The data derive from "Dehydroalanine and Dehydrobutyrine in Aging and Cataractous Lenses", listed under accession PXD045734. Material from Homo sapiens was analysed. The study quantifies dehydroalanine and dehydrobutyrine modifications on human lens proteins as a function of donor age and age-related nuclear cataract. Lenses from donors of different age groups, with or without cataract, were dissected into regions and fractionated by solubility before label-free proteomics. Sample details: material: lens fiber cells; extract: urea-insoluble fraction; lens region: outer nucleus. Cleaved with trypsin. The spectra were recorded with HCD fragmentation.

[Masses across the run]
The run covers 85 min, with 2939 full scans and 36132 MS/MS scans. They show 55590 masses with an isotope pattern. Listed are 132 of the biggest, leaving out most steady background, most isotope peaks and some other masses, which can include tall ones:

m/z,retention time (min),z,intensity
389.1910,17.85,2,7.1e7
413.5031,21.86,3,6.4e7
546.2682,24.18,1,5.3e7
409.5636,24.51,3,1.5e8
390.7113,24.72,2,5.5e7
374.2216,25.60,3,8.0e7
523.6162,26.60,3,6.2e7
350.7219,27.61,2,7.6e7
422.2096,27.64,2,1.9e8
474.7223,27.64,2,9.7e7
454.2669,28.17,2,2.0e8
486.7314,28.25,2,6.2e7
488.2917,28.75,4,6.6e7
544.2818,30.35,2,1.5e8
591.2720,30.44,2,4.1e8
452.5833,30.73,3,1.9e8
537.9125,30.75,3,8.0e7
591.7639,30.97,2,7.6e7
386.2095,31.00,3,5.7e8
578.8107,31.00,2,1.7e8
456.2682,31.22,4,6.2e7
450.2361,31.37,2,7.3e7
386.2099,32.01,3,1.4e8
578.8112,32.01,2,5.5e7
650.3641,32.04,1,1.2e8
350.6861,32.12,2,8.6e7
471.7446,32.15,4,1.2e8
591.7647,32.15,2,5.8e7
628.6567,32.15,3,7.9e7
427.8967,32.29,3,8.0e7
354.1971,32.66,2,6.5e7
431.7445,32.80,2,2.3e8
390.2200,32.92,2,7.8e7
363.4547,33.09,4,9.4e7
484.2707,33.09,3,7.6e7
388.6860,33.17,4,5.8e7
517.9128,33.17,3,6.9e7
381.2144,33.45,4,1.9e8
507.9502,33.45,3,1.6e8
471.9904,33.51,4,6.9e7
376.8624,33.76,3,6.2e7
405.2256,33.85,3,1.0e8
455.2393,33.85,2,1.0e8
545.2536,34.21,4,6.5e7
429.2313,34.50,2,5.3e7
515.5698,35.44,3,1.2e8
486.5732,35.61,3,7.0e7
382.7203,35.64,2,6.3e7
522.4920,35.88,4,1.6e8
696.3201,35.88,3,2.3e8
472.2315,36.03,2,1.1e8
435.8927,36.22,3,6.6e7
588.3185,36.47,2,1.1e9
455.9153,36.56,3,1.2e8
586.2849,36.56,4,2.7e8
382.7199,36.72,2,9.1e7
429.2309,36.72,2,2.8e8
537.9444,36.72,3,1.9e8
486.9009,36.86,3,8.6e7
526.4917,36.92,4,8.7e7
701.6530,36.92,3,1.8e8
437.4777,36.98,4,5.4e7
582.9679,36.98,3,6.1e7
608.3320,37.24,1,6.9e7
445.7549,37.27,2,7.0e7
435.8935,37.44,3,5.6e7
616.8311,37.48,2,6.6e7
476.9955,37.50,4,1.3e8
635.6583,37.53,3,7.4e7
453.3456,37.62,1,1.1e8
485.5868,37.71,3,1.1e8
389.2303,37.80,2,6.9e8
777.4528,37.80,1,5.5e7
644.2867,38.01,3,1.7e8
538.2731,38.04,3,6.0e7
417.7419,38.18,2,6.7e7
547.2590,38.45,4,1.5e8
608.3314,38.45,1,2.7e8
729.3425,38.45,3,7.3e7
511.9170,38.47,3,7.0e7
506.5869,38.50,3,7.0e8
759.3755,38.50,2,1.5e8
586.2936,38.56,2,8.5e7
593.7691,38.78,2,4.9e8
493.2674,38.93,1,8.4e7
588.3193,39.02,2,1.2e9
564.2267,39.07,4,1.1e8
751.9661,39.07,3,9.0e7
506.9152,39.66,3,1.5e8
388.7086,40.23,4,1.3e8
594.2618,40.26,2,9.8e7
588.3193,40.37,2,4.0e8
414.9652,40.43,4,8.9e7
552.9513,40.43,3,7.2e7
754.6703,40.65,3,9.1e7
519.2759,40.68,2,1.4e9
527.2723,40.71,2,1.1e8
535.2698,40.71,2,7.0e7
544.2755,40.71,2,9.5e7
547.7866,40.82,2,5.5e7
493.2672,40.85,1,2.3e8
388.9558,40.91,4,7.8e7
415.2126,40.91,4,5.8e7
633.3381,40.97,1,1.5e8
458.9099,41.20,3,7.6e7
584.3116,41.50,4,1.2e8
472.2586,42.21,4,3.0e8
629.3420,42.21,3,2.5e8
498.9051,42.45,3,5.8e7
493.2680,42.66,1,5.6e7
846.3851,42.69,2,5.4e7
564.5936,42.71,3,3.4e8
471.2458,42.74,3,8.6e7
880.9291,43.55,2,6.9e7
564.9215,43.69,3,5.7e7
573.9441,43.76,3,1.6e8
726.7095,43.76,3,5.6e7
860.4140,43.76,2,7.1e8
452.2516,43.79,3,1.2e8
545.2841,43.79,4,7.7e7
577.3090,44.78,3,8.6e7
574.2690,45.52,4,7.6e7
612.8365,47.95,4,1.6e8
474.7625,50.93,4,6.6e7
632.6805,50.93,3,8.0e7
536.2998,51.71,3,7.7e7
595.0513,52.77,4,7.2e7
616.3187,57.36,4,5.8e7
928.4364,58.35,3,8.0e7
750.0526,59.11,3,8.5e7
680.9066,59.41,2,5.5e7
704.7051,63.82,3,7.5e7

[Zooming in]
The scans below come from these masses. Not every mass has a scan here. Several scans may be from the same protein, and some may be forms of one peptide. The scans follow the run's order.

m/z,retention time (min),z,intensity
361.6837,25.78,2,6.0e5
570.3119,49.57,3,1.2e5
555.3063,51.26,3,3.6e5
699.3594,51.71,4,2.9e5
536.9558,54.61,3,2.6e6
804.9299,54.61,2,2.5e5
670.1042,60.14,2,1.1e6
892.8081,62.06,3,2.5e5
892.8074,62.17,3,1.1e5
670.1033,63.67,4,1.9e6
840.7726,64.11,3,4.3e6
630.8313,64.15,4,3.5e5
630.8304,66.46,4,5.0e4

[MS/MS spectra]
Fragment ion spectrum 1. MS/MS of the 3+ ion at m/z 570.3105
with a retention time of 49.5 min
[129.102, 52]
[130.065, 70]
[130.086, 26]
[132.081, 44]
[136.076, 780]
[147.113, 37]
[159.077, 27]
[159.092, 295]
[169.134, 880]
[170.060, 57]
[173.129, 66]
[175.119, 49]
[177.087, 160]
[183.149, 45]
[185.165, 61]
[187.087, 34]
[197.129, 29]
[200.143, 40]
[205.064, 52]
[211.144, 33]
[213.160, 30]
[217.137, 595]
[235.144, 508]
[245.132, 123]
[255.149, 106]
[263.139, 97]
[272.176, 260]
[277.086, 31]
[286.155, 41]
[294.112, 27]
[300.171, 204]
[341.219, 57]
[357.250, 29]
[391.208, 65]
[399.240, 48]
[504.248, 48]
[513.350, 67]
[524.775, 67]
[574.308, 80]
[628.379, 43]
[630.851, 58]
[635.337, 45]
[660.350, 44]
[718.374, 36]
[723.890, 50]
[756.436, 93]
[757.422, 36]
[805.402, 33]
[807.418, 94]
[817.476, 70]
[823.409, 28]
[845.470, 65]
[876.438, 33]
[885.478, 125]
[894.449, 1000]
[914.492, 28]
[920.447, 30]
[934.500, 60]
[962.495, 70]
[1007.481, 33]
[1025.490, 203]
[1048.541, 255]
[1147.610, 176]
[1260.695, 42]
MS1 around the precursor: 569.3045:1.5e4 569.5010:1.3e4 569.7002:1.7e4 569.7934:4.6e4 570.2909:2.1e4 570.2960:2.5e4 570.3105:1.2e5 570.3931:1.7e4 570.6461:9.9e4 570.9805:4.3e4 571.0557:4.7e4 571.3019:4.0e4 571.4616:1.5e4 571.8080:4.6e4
Sequence: YVWLVYEQDRPLK - near certain
Protein: Phosphatidylethanolamine-binding protein 1 (PEBP1, P30086)
Marked peaks:
| m/z | ion |
|---|---|
| 147.113 | y1 |
| 357.250 | y3 |
| 513.350 | y4 |
| 628.379 | y5 |
| 756.436 | y6 |
| 885.478 | y7 |
| 1048.541 | y8 |
| 524.775 | y8²⁺ |
| 1147.610 | y9 |
| 574.308 | y9²⁺ |
| 1260.695 | y10 |
| 630.851 | y10²⁺ |
| 723.890 | y11²⁺ |
| 263.139 | b2 |
| 129.102 | y1-H2O |
| 130.086 | y1-NH3 |
| 235.144 | a2 |
| 399.240 | int VWL |
| 136.076 | immonium Y |
| 159.092 | immonium W |

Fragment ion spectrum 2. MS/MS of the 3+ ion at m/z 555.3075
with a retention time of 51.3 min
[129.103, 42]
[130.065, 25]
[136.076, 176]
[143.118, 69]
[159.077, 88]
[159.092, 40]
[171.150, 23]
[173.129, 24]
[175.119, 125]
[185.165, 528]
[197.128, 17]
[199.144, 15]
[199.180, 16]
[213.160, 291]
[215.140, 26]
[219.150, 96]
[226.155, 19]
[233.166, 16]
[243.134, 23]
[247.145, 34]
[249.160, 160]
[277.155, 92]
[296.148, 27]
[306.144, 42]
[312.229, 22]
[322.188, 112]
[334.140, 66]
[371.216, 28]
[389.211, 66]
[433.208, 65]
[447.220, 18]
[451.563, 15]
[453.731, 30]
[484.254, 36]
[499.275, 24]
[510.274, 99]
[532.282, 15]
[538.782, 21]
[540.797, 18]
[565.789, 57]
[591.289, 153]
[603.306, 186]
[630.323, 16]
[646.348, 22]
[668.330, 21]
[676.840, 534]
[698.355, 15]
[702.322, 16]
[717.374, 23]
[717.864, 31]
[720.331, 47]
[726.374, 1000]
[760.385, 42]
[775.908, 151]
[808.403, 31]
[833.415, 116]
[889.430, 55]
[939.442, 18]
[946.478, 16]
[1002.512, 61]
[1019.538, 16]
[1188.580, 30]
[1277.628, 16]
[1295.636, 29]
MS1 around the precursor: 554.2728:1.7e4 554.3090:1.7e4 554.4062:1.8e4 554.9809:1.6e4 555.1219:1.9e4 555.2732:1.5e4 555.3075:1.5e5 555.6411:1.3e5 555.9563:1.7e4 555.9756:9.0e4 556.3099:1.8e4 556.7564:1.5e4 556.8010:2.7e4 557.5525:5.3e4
Sequence: LVVFE[Carbamidomethyl]LENFQGRR - very likely
Protein: Beta-crystallin B1 (CRYBB1, P53674)
Marked peaks:
| m/z | ion |
|---|---|
| 175.119 | y1 |
| 389.211 | y6²⁺ |
| 453.731 | y7²⁺ |
| 1019.538 | y8 |
| 510.274 | y8²⁺ |
| 603.306 | y9²⁺ |
| 676.840 | y10²⁺ |
| 451.563 | y10³⁺ |
| 726.374 | y11²⁺ |
| 775.908 | y12²⁺ |
| 213.160 | b2 |
| 312.229 | b3 |
| 371.216 | y3-NH3 |
| 499.275 | y4-NH3 |
| 646.348 | y5-NH3 |
| 760.385 | y6-NH3 |
| 889.430 | y7-NH3 |
| 1002.512 | y8-NH3 |
| 1188.580 | y9-NH3 |
| 668.330 | y10-NH3²⁺ |
| 717.374 | y11-H2O²⁺ |
| 717.864 | y11-NH3²⁺ |
| 185.165 | a2 |
| 171.150 | int VV-CO |
| 199.144 | int VV |
| 215.140 | int LE-CO |
| 219.150 | int VF-CO |
| 243.134 | int LE |
| 247.145 | int VF |
| 306.144 | int FE[Carbamidomethyl]-CO |
| 334.140 | int FE[Carbamidomethyl] |
| 433.208 | int VFE[Carbamidomethyl] |

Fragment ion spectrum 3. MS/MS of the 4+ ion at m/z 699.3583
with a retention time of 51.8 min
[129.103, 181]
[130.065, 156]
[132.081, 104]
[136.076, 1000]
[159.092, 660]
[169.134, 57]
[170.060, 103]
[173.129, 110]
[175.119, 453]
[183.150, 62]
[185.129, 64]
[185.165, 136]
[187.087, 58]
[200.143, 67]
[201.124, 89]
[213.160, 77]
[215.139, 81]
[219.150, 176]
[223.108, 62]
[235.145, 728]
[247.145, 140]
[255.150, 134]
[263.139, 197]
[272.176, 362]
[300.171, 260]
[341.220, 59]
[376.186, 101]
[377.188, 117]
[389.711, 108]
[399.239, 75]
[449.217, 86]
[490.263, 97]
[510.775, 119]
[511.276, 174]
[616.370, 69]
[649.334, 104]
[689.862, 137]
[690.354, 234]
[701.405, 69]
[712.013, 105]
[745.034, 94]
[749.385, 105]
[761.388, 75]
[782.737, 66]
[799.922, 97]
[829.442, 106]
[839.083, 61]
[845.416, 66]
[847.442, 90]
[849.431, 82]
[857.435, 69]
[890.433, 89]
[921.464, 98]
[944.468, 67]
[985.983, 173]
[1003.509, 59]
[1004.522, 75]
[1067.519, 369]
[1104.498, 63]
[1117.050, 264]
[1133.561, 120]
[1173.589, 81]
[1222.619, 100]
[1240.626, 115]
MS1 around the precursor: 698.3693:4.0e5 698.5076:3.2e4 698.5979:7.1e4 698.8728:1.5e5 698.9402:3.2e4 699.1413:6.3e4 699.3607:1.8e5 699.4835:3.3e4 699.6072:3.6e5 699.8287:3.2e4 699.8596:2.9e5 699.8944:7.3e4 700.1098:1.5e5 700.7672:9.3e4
Compared with scan 1, the neutral mass is about 1085.49 Da heavier. Shared peaks include that scan's b2. Shifted by that mass, divided by the ion's charge: scan 1's y8²⁺ to 1067.519 (y17²⁺ here), y9²⁺ to 1117.050 (y18²⁺ here), y10²⁺ to 1173.589 (y19²⁺ here).
Sequence: YVWLVYEQDRPLKC[Carbamidomethyl]DEPILSN[Deamidated]R - near certain
Protein: Phosphatidylethanolamine-binding protein 1 (PEBP1, P30086)
Marked peaks:
| m/z | ion |
|---|---|
| 175.119 | y1 |
| 490.263 | y4 |
| 829.442 | y7 |
| 944.468 | y8 |
| 1104.498 | y9 |
| 799.922 | y13²⁺ |
| 857.435 | y14²⁺ |
| 921.464 | y15²⁺ |
| 985.983 | y16²⁺ |
| 1067.519 | y17²⁺ |
| 712.013 | y17³⁺ |
| 1117.050 | y18²⁺ |
| 745.034 | y18³⁺ |
| 1173.589 | y19²⁺ |
| 782.737 | y19³⁺ |
| 263.139 | b2 |
| 449.217 | b3 |
| 235.145 | a2 |
| 173.129 | int LS-CO |
| 185.165 | int LV-CO |
| 201.124 | int LS |
| 213.160 | int LV |
| 272.176 | int WL-CO |
| 300.171 | int WL |
| 399.239 | int VWL |
| 136.076 | immonium Y |
| 159.092 | immonium W |

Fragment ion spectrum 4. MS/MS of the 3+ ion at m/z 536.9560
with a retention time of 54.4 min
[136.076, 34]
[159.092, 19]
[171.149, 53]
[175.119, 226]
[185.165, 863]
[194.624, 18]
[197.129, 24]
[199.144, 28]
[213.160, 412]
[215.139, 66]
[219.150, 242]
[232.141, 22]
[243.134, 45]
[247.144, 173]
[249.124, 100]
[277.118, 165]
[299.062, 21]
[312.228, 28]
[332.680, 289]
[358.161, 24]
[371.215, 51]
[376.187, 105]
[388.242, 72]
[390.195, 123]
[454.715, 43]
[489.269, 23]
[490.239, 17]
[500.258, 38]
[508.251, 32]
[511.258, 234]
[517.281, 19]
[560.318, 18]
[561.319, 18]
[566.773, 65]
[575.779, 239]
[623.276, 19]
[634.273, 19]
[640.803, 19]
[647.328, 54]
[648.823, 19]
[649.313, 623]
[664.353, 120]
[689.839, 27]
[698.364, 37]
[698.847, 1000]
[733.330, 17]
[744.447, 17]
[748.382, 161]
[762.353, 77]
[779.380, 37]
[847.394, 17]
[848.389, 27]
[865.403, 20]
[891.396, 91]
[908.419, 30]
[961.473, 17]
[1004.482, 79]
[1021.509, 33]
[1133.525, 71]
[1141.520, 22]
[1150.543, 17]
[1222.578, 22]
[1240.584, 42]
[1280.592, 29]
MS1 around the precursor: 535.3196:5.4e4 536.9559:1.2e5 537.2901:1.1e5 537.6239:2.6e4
Compared with scan 2, the neutral mass is about 55.05 Da lighter. The peaks in common include scan 2's b2, b3 and y1. Shifted by that mass, divided by the ion's charge: that scan's y9²⁺ to 575.779, y10²⁺ to 649.313, y11²⁺ to 698.847, y12²⁺ to 748.382.
Sequence: LVVFELEN[Deamidated]FQ[Deamidated]GRR - near certain
Protein: Beta-crystallin B1 (CRYBB1, P53674)
Marked peaks:
| m/z | ion |
|---|---|
| 175.119 | y1 |
| 388.242 | y3 |
| 194.624 | y3²⁺ |
| 517.281 | y4 |
| 664.353 | y5 |
| 332.680 | y5²⁺ |
| 779.380 | y6 |
| 390.195 | y6²⁺ |
| 908.419 | y7 |
| 454.715 | y7²⁺ |
| 1021.509 | y8 |
| 511.258 | y8²⁺ |
| 1150.543 | y9 |
| 575.779 | y9²⁺ |
| 649.313 | y10²⁺ |
| 698.847 | y11²⁺ |
| 748.382 | y12²⁺ |
| 213.160 | b2 |
| 312.228 | b3 |
| 371.215 | y3-NH3 |
| 500.258 | y4-NH3 |
| 647.328 | y5-NH3 |
| 762.353 | y6-NH3 |
| 891.396 | y7-NH3 |
| 1004.482 | y8-NH3 |
| 1133.525 | y9-NH3 |
| 566.773 | y9-H2O²⁺ |
| 1280.592 | y10-NH3 |
| 640.803 | y10-NH3²⁺ |
| 689.839 | y11-H2O²⁺ |
| 185.165 | a2 |
| 171.149 | int VV-CO |
| 199.144 | int VV |
| 215.139 | int EL-CO |
| 219.150 | int VF-CO |
| 243.134 | int EL |
| 247.144 | int VF |
| 249.124 | int FE-CO |
| 277.118 | int FE |
| 358.161 | int LEN[Deamidated] |
| 376.187 | int VFE |
| 489.269 | int VFEL |
| 490.239 | int FQ[Deamidated]GR |

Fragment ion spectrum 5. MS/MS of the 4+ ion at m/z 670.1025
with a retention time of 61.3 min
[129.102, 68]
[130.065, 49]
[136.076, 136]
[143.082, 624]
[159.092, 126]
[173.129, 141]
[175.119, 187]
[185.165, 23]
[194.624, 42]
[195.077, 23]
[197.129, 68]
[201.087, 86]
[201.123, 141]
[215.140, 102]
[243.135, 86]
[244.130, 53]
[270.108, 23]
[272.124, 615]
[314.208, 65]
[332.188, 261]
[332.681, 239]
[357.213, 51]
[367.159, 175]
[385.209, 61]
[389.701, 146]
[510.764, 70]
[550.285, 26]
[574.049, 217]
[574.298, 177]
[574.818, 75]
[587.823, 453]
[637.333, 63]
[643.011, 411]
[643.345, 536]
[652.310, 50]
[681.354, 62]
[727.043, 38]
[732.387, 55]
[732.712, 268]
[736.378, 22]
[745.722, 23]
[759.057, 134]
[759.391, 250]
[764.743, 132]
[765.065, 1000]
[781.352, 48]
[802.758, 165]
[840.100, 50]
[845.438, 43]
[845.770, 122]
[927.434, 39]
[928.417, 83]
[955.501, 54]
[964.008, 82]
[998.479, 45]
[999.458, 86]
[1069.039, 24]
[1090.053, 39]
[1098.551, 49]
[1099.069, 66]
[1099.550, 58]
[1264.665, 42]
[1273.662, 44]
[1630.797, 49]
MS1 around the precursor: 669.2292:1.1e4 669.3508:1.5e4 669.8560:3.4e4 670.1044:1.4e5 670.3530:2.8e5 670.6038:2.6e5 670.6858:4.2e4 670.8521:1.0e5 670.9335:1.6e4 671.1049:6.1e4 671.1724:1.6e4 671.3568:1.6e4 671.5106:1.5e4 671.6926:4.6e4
Sequence: AAELPPGN[Deamidated]YRLVVFELEN[Deamidated]FQGRR - toss-up; or AAELPPGN[Deamidated]YRLVVFELENFQ[Deamidated]GRR - long shot; or AAELPPGNYRLVVFELEN[Deamidated]FQGRR via the M+1 peak - long shot
Protein: Beta-crystallin B1 (CRYBB1, P53674)
Marked peaks (top candidate):
| m/z | ion |
|---|---|
| 175.119 | y1 |
| 194.624 | y3²⁺ |
| 332.188 | y5²⁺ |
| 389.701 | y6²⁺ |
| 510.764 | y8²⁺ |
| 964.008 | y15²⁺ |
| 643.011 | y15³⁺ |
| 681.354 | y16³⁺ |
| 732.712 | y18³⁺ |
| 765.065 | y19³⁺ |
| 802.758 | y20³⁺ |
| 845.770 | y21³⁺ |
| 143.082 | b2 |
| 272.124 | b3 |
| 385.209 | b4 |
| 955.501 | y15-NH3²⁺ |
| 1090.053 | y18-NH3²⁺ |
| 1264.665 | b12-H2O |
| 244.130 | a3 |
| 357.213 | a4 |
| 201.087 | int AE |
| 215.140 | int EL-CO |
| 243.135 | int EL |
| 270.108 | int PGN[Deamidated] |
| 367.159 | int PPGN[Deamidated] |
| 136.076 | immonium Y |
| 643.345 | y15³⁺ M+1 |

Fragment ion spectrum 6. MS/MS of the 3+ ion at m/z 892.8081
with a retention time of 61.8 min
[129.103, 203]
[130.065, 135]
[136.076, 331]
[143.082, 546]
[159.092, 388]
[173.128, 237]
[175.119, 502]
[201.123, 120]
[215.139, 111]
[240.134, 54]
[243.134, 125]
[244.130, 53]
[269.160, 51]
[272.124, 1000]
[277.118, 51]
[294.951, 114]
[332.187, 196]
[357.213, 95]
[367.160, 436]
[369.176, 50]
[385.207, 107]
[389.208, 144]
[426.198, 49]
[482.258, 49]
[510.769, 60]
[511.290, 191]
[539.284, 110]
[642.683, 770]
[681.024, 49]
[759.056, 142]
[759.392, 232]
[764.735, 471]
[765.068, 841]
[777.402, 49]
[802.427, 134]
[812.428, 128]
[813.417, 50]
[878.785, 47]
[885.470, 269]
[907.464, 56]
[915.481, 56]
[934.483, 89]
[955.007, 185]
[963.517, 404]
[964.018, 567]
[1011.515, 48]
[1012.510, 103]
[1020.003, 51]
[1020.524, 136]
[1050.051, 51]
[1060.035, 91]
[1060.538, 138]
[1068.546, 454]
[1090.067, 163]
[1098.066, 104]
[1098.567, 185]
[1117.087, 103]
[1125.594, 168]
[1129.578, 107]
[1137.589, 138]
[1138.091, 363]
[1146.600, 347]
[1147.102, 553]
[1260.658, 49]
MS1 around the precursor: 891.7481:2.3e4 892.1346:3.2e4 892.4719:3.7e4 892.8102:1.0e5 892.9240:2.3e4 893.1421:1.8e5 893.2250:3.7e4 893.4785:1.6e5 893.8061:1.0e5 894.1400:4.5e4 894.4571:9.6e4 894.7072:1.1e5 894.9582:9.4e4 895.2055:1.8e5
Sequence: AAELPPGN[Deamidated]YRLVVFELENFQGRR - likely
Protein: Beta-crystallin B1 (CRYBB1, P53674), if the peptide is right
Marked peaks:
| m/z | ion |
|---|---|
| 175.119 | y1 |
| 332.187 | y5²⁺ |
| 777.402 | y6 |
| 389.208 | y6²⁺ |
| 963.517 | y15²⁺ |
| 1098.066 | y18²⁺ |
| 1146.600 | y19²⁺ |
| 802.427 | y20³⁺ |
| 143.082 | b2 |
| 272.124 | b3 |
| 385.207 | b4 |
| 482.258 | b5 |
| 955.007 | y15-NH3²⁺ |
| 1012.510 | y16-NH3²⁺ |
| 1137.589 | y19-H2O²⁺ |
| 1138.091 | y19-NH3²⁺ |
| 244.130 | a3 |
| 357.213 | a4 |
| 367.160 | int PPGN[Deamidated] |
| 136.076 | immonium Y |
| 964.018 | y15²⁺ M+1 |
| 1098.567 | y18²⁺ M+1 |
| 1147.102 | y19²⁺ M+1 |

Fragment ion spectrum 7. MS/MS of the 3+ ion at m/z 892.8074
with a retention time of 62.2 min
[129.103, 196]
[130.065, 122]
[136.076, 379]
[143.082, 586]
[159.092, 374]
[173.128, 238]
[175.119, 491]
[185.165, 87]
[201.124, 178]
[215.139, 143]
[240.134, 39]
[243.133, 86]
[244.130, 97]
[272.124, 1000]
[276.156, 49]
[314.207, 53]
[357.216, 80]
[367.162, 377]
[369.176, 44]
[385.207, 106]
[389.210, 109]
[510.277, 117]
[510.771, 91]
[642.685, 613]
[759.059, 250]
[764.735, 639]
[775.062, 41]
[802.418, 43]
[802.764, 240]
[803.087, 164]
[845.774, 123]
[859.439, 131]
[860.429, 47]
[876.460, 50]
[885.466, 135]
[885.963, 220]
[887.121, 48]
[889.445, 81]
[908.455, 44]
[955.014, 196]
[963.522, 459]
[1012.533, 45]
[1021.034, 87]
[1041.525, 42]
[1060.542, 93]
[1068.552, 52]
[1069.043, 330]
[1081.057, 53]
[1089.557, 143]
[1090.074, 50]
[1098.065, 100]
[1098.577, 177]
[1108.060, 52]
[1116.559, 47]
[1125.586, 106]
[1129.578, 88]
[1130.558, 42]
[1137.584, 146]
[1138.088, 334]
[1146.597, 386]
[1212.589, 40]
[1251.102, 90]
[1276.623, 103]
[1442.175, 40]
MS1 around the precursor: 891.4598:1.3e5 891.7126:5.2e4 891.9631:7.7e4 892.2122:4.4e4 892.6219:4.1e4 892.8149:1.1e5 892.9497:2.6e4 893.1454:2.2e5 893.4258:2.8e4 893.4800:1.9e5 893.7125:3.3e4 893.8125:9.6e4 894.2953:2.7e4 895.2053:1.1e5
Against scan 2, this peptide measures about 1012.50 Da heavier. Recurring here: that scan's y1, y6²⁺ and y8²⁺.
Sequence: AAELPPGN[Deamidated]YRLVVFELENFQGRR - near certain
Protein: Beta-crystallin B1 (CRYBB1, P53674)
Marked peaks:
| m/z | ion |
|---|---|
| 175.119 | y1 |
| 389.210 | y6²⁺ |
| 510.277 | y8²⁺ |
| 963.522 | y15²⁺ |
| 1021.034 | y16²⁺ |
| 1098.065 | y18²⁺ |
| 1146.597 | y19²⁺ |
| 143.082 | b2 |
| 272.124 | b3 |
| 385.207 | b4 |
| 1081.057 | b19²⁺ |
| 955.014 | y15-NH3²⁺ |
| 1089.557 | y18-NH3²⁺ |
| 1137.584 | y19-H2O²⁺ |
| 1138.088 | y19-NH3²⁺ |
| 244.130 | a3 |
| 357.216 | a4 |
| 887.121 | p-NH3³⁺ |
| 215.139 | int EL-CO |
| 243.133 | int EL |
| 367.162 | int PPGN[Deamidated] |
| 136.076 | immonium Y |

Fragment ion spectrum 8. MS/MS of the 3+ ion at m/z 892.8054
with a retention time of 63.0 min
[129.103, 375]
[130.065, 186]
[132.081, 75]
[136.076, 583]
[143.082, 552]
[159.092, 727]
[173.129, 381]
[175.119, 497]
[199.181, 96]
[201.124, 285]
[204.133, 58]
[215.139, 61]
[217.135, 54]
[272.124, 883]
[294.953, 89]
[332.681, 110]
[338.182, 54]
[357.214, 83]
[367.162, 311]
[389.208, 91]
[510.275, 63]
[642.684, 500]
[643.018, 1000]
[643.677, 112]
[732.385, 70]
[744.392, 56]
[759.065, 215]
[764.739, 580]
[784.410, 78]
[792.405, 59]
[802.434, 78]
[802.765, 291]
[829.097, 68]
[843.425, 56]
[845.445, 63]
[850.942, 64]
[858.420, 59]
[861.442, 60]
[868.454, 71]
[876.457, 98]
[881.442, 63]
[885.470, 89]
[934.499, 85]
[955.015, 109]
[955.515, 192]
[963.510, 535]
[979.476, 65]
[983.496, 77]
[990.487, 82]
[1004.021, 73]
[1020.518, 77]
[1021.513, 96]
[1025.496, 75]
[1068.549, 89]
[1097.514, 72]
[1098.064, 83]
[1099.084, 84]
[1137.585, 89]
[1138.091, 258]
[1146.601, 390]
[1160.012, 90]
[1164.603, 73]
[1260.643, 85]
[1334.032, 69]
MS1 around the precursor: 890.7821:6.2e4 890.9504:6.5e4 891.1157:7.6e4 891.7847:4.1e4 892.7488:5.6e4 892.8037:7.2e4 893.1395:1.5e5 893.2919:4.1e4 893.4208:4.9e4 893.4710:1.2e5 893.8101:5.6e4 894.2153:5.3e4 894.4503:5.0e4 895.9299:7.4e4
Sequence: AAELPPGN[Deamidated]YRLVVFELENFQGRR - long shot
Protein: Beta-crystallin B1 (CRYBB1, P53674), if the peptide is right
Marked peaks:
| m/z | ion |
|---|---|
| 175.119 | y1 |
| 389.208 | y6²⁺ |
| 510.275 | y8²⁺ |
| 963.510 | y15²⁺ |
| 1098.064 | y18²⁺ |
| 1146.601 | y19²⁺ |
| 802.434 | y20³⁺ |
| 845.445 | y21³⁺ |
| 143.082 | b2 |
| 272.124 | b3 |
| 955.015 | y15-NH3²⁺ |
| 1137.585 | y19-H2O²⁺ |
| 1138.091 | y19-NH3²⁺ |
| 1164.603 | b21-H2O²⁺ |
| 367.162 | int PPGN[Deamidated] |
| 136.076 | immonium Y |
| 955.515 | y15-NH3²⁺ M+1 |

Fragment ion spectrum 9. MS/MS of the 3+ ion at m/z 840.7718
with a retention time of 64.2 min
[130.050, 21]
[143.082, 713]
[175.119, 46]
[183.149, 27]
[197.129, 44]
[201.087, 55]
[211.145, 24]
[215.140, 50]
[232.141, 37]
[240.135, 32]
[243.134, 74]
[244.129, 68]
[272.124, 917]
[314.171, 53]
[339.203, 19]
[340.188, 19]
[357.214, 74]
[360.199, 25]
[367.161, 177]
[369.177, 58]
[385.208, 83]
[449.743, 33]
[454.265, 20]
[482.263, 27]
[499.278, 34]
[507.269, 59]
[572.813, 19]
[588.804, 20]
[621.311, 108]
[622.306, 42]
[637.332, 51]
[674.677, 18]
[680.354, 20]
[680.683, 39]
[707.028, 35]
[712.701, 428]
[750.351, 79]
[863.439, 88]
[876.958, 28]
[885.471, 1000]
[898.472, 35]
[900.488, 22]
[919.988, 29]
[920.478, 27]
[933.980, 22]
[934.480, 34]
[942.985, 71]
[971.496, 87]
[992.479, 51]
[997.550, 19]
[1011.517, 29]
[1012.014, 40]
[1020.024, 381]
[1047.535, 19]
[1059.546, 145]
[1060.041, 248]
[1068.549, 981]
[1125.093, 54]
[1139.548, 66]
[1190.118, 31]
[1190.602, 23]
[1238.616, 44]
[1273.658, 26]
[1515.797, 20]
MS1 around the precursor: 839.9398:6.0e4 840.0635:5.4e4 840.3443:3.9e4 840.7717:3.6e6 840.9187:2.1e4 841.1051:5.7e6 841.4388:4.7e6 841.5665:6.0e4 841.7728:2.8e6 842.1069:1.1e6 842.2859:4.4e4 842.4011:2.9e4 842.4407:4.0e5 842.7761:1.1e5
Relative to scan 7, the neutral mass is about 156.11 Da lighter. Shared peaks include that scan's b2, b3, b4 and y1. Shifted by that mass, divided by the ion's charge: that scan's y15²⁺ to 885.471 (y14²⁺ here), y16²⁺ to 942.985 (y15²⁺ here), y18²⁺ to 1020.024 (y17²⁺ here), y19²⁺ to 1068.549 (y18²⁺ here).
Sequence: AAELPPGN[Deamidated]YRLVVFELENFQGR - very likely
Protein: Beta-crystallin B1 (CRYBB1, P53674)
Marked peaks:
| m/z | ion |
|---|---|
| 175.119 | y1 |
| 232.141 | y2 |
| 360.199 | y3 |
| 507.269 | y4 |
| 621.311 | y5 |
| 750.351 | y6 |
| 863.439 | y7 |
| 992.479 | y8 |
| 1139.548 | y9 |
| 1238.616 | y10 |
| 885.471 | y14²⁺ |
| 942.985 | y15²⁺ |
| 971.496 | y16²⁺ |
| 1020.024 | y17²⁺ |
| 1068.549 | y18²⁺ |
| 1125.093 | y19²⁺ |
| 143.082 | b2 |
| 272.124 | b3 |
| 385.208 | b4 |
| 482.263 | b5 |
| 933.980 | y15-H2O²⁺ |
| 934.480 | y15-NH3²⁺ |
| 1011.517 | y17-NH3²⁺ |
| 1059.546 | y18-H2O²⁺ |
| 1060.041 | y18-NH3²⁺ |
| 244.129 | a3 |
| 357.214 | a4 |
| 454.265 | a5 |
| 183.149 | int LP-CO |
| 201.087 | int AE |
| 211.145 | int LP |
| 215.140 | int EL-CO |
| 243.134 | int EL |
| 314.171 | int AEL |
| 340.188 | int ELP |
| 367.161 | int PPGN[Deamidated] |
| 1012.014 | y17-NH3²⁺ M+1 |

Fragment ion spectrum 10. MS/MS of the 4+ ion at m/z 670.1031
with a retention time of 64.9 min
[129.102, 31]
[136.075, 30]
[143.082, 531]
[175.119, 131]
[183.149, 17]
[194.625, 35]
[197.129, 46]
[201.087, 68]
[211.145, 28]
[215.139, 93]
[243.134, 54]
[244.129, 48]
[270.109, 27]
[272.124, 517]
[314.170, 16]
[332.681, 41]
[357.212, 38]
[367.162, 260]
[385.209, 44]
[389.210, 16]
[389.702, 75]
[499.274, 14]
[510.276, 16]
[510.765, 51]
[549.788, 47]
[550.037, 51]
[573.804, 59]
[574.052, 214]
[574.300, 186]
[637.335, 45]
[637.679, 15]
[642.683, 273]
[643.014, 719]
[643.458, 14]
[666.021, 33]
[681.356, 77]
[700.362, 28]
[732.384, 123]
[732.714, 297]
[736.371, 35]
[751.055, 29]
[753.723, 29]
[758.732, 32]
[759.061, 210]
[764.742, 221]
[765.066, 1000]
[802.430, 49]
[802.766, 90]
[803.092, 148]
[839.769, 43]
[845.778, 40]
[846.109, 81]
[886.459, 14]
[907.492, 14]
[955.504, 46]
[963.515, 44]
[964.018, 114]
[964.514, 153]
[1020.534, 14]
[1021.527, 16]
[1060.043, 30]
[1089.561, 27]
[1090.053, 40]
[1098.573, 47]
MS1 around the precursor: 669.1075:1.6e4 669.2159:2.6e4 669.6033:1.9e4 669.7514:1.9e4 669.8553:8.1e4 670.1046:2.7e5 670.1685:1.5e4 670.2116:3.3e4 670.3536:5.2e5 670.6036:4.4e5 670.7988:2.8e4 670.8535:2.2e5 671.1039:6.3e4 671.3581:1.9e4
Compared with scan 7, the neutral mass is about 0.98 Da heavier. Shared peaks include that scan's b2, b3, b4 and y1. Moved by the same mass, divided by the ion's charge: that scan's y6²⁺ to 389.702, y8²⁺ to 510.765, y15²⁺ to 964.018, y16²⁺ to 1021.527, y18²⁺ to 1098.573.
Sequence: AAELPPGN[Deamidated]YRLVVFELENFQ[Deamidated]GRR - likely; or AAELPPGN[Deamidated]YRLVVFELEN[Deamidated]FQGRR - long shot
Protein: Beta-crystallin B1 (CRYBB1, P53674)
Marked peaks (top candidate):
| m/z | ion |
|---|---|
| 175.119 | y1 |
| 194.625 | y3²⁺ |
| 332.681 | y5²⁺ |
| 389.702 | y6²⁺ |
| 1020.534 | y8 |
| 510.765 | y8²⁺ |
| 964.018 | y15²⁺ |
| 643.014 | y15³⁺ |
| 1021.527 | y16²⁺ |
| 681.356 | y16³⁺ |
| 700.362 | y17³⁺ |
| 1098.573 | y18²⁺ |
| 732.714 | y18³⁺ |
| 765.066 | y19³⁺ |
| 802.766 | y20³⁺ |
| 845.778 | y21³⁺ |
| 143.082 | b2 |
| 272.124 | b3 |
| 385.209 | b4 |
| 499.274 | y4-H2O |
| 955.504 | y15-NH3²⁺ |
| 1089.561 | y18-H2O²⁺ |
| 1090.053 | y18-NH3²⁺ |
| 244.129 | a3 |
| 357.212 | a4 |
| 183.149 | int LP-CO |
| 201.087 | int AE |
| 211.145 | int LP |
| 215.139 | int EL-CO |
| 243.134 | int EL |
| 270.109 | int PGN[Deamidated] |
| 314.170 | int AEL |
| 367.162 | int PPGN[Deamidated] |
| 136.075 | immonium Y |
| 846.109 | y21³⁺ M+1 |
| 964.514 | y15²⁺ M+1 |

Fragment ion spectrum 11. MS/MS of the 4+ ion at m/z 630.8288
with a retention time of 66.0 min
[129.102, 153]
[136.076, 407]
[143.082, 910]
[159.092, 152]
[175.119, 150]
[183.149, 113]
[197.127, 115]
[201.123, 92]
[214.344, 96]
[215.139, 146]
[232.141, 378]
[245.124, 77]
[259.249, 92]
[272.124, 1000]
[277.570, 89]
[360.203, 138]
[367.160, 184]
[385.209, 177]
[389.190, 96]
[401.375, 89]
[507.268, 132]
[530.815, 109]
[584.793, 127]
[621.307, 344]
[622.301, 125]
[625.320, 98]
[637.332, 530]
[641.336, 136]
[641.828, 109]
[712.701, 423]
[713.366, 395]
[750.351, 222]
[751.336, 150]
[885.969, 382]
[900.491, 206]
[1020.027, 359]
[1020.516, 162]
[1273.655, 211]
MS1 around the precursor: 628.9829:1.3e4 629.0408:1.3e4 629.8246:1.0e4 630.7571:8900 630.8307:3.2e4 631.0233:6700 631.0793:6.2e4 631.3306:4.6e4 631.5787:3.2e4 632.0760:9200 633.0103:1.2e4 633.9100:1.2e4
Sequence: AAELPPGNYRLVVFELEN[Deamidated]FQGR - long shot; or AAELPPGN[Deamidated]YRLVVFELENFQGR - long shot
Protein: Beta-crystallin B1 (CRYBB1, P53674), if the peptide is right
Marked peaks (top candidate):
| m/z | ion |
|---|---|
| 175.119 | y1 |
| 232.141 | y2 |
| 360.203 | y3 |
| 507.268 | y4 |
| 622.301 | y5 |
| 751.336 | y6 |
| 885.969 | y14²⁺ |
| 1020.027 | y17²⁺ |
| 712.701 | y18³⁺ |
| 143.082 | b2 |
| 272.124 | b3 |
| 385.209 | b4 |
| 136.076 | immonium Y |

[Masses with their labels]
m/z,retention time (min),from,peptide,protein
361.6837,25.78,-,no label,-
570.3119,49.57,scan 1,YVWLVYEQDRPLK,PEBP1
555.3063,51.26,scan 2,LVVFE[Carbamidomethyl]LENFQGRR,CRYBB1
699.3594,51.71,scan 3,YVWLVYEQDRPLKC[Carbamidomethyl]DEPILSN[Deamidated]R,PEBP1
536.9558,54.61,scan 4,LVVFELEN[Deamidated]FQ[Deamidated]GRR,CRYBB1
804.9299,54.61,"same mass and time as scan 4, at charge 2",LVVFELEN[Deamidated]FQ[Deamidated]GRR,CRYBB1
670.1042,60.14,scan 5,AAELPPGN[Deamidated]YRLVVFELEN[Deamidated]FQGRR (modification uncertain),CRYBB1
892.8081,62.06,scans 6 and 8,AAELPPGN[Deamidated]YRLVVFELENFQGRR (uncertain),"CRYBB1, if the peptide is right"
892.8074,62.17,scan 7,AAELPPGN[Deamidated]YRLVVFELENFQGRR,CRYBB1
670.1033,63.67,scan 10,AAELPPGN[Deamidated]YRLVVFELENFQ[Deamidated]GRR (site uncertain),CRYBB1
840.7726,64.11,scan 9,AAELPPGN[Deamidated]YRLVVFELENFQGR,CRYBB1
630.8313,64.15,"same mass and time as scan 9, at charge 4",AAELPPGN[Deamidated]YRLVVFELENFQGR,CRYBB1
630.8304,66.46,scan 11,AAELPPGNYRLVVFELEN[Deamidated]FQGR (only a guess),"CRYBB1, if the peptide is right"

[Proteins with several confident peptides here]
- Scans 1 and 3: 2 peptides of Phosphatidylethanolamine-binding protein 1 (PEBP1, P30086). These scans cover residues 120-141 of its 187 residues.
- Scans 2, 4, 5, 7, 9 and 10: 3 peptides of Beta-crystallin B1 (CRYBB1, P53674). These scans cover residues 51-73 of its 252 residues. Scans 6, 8 and 11 may belong here too.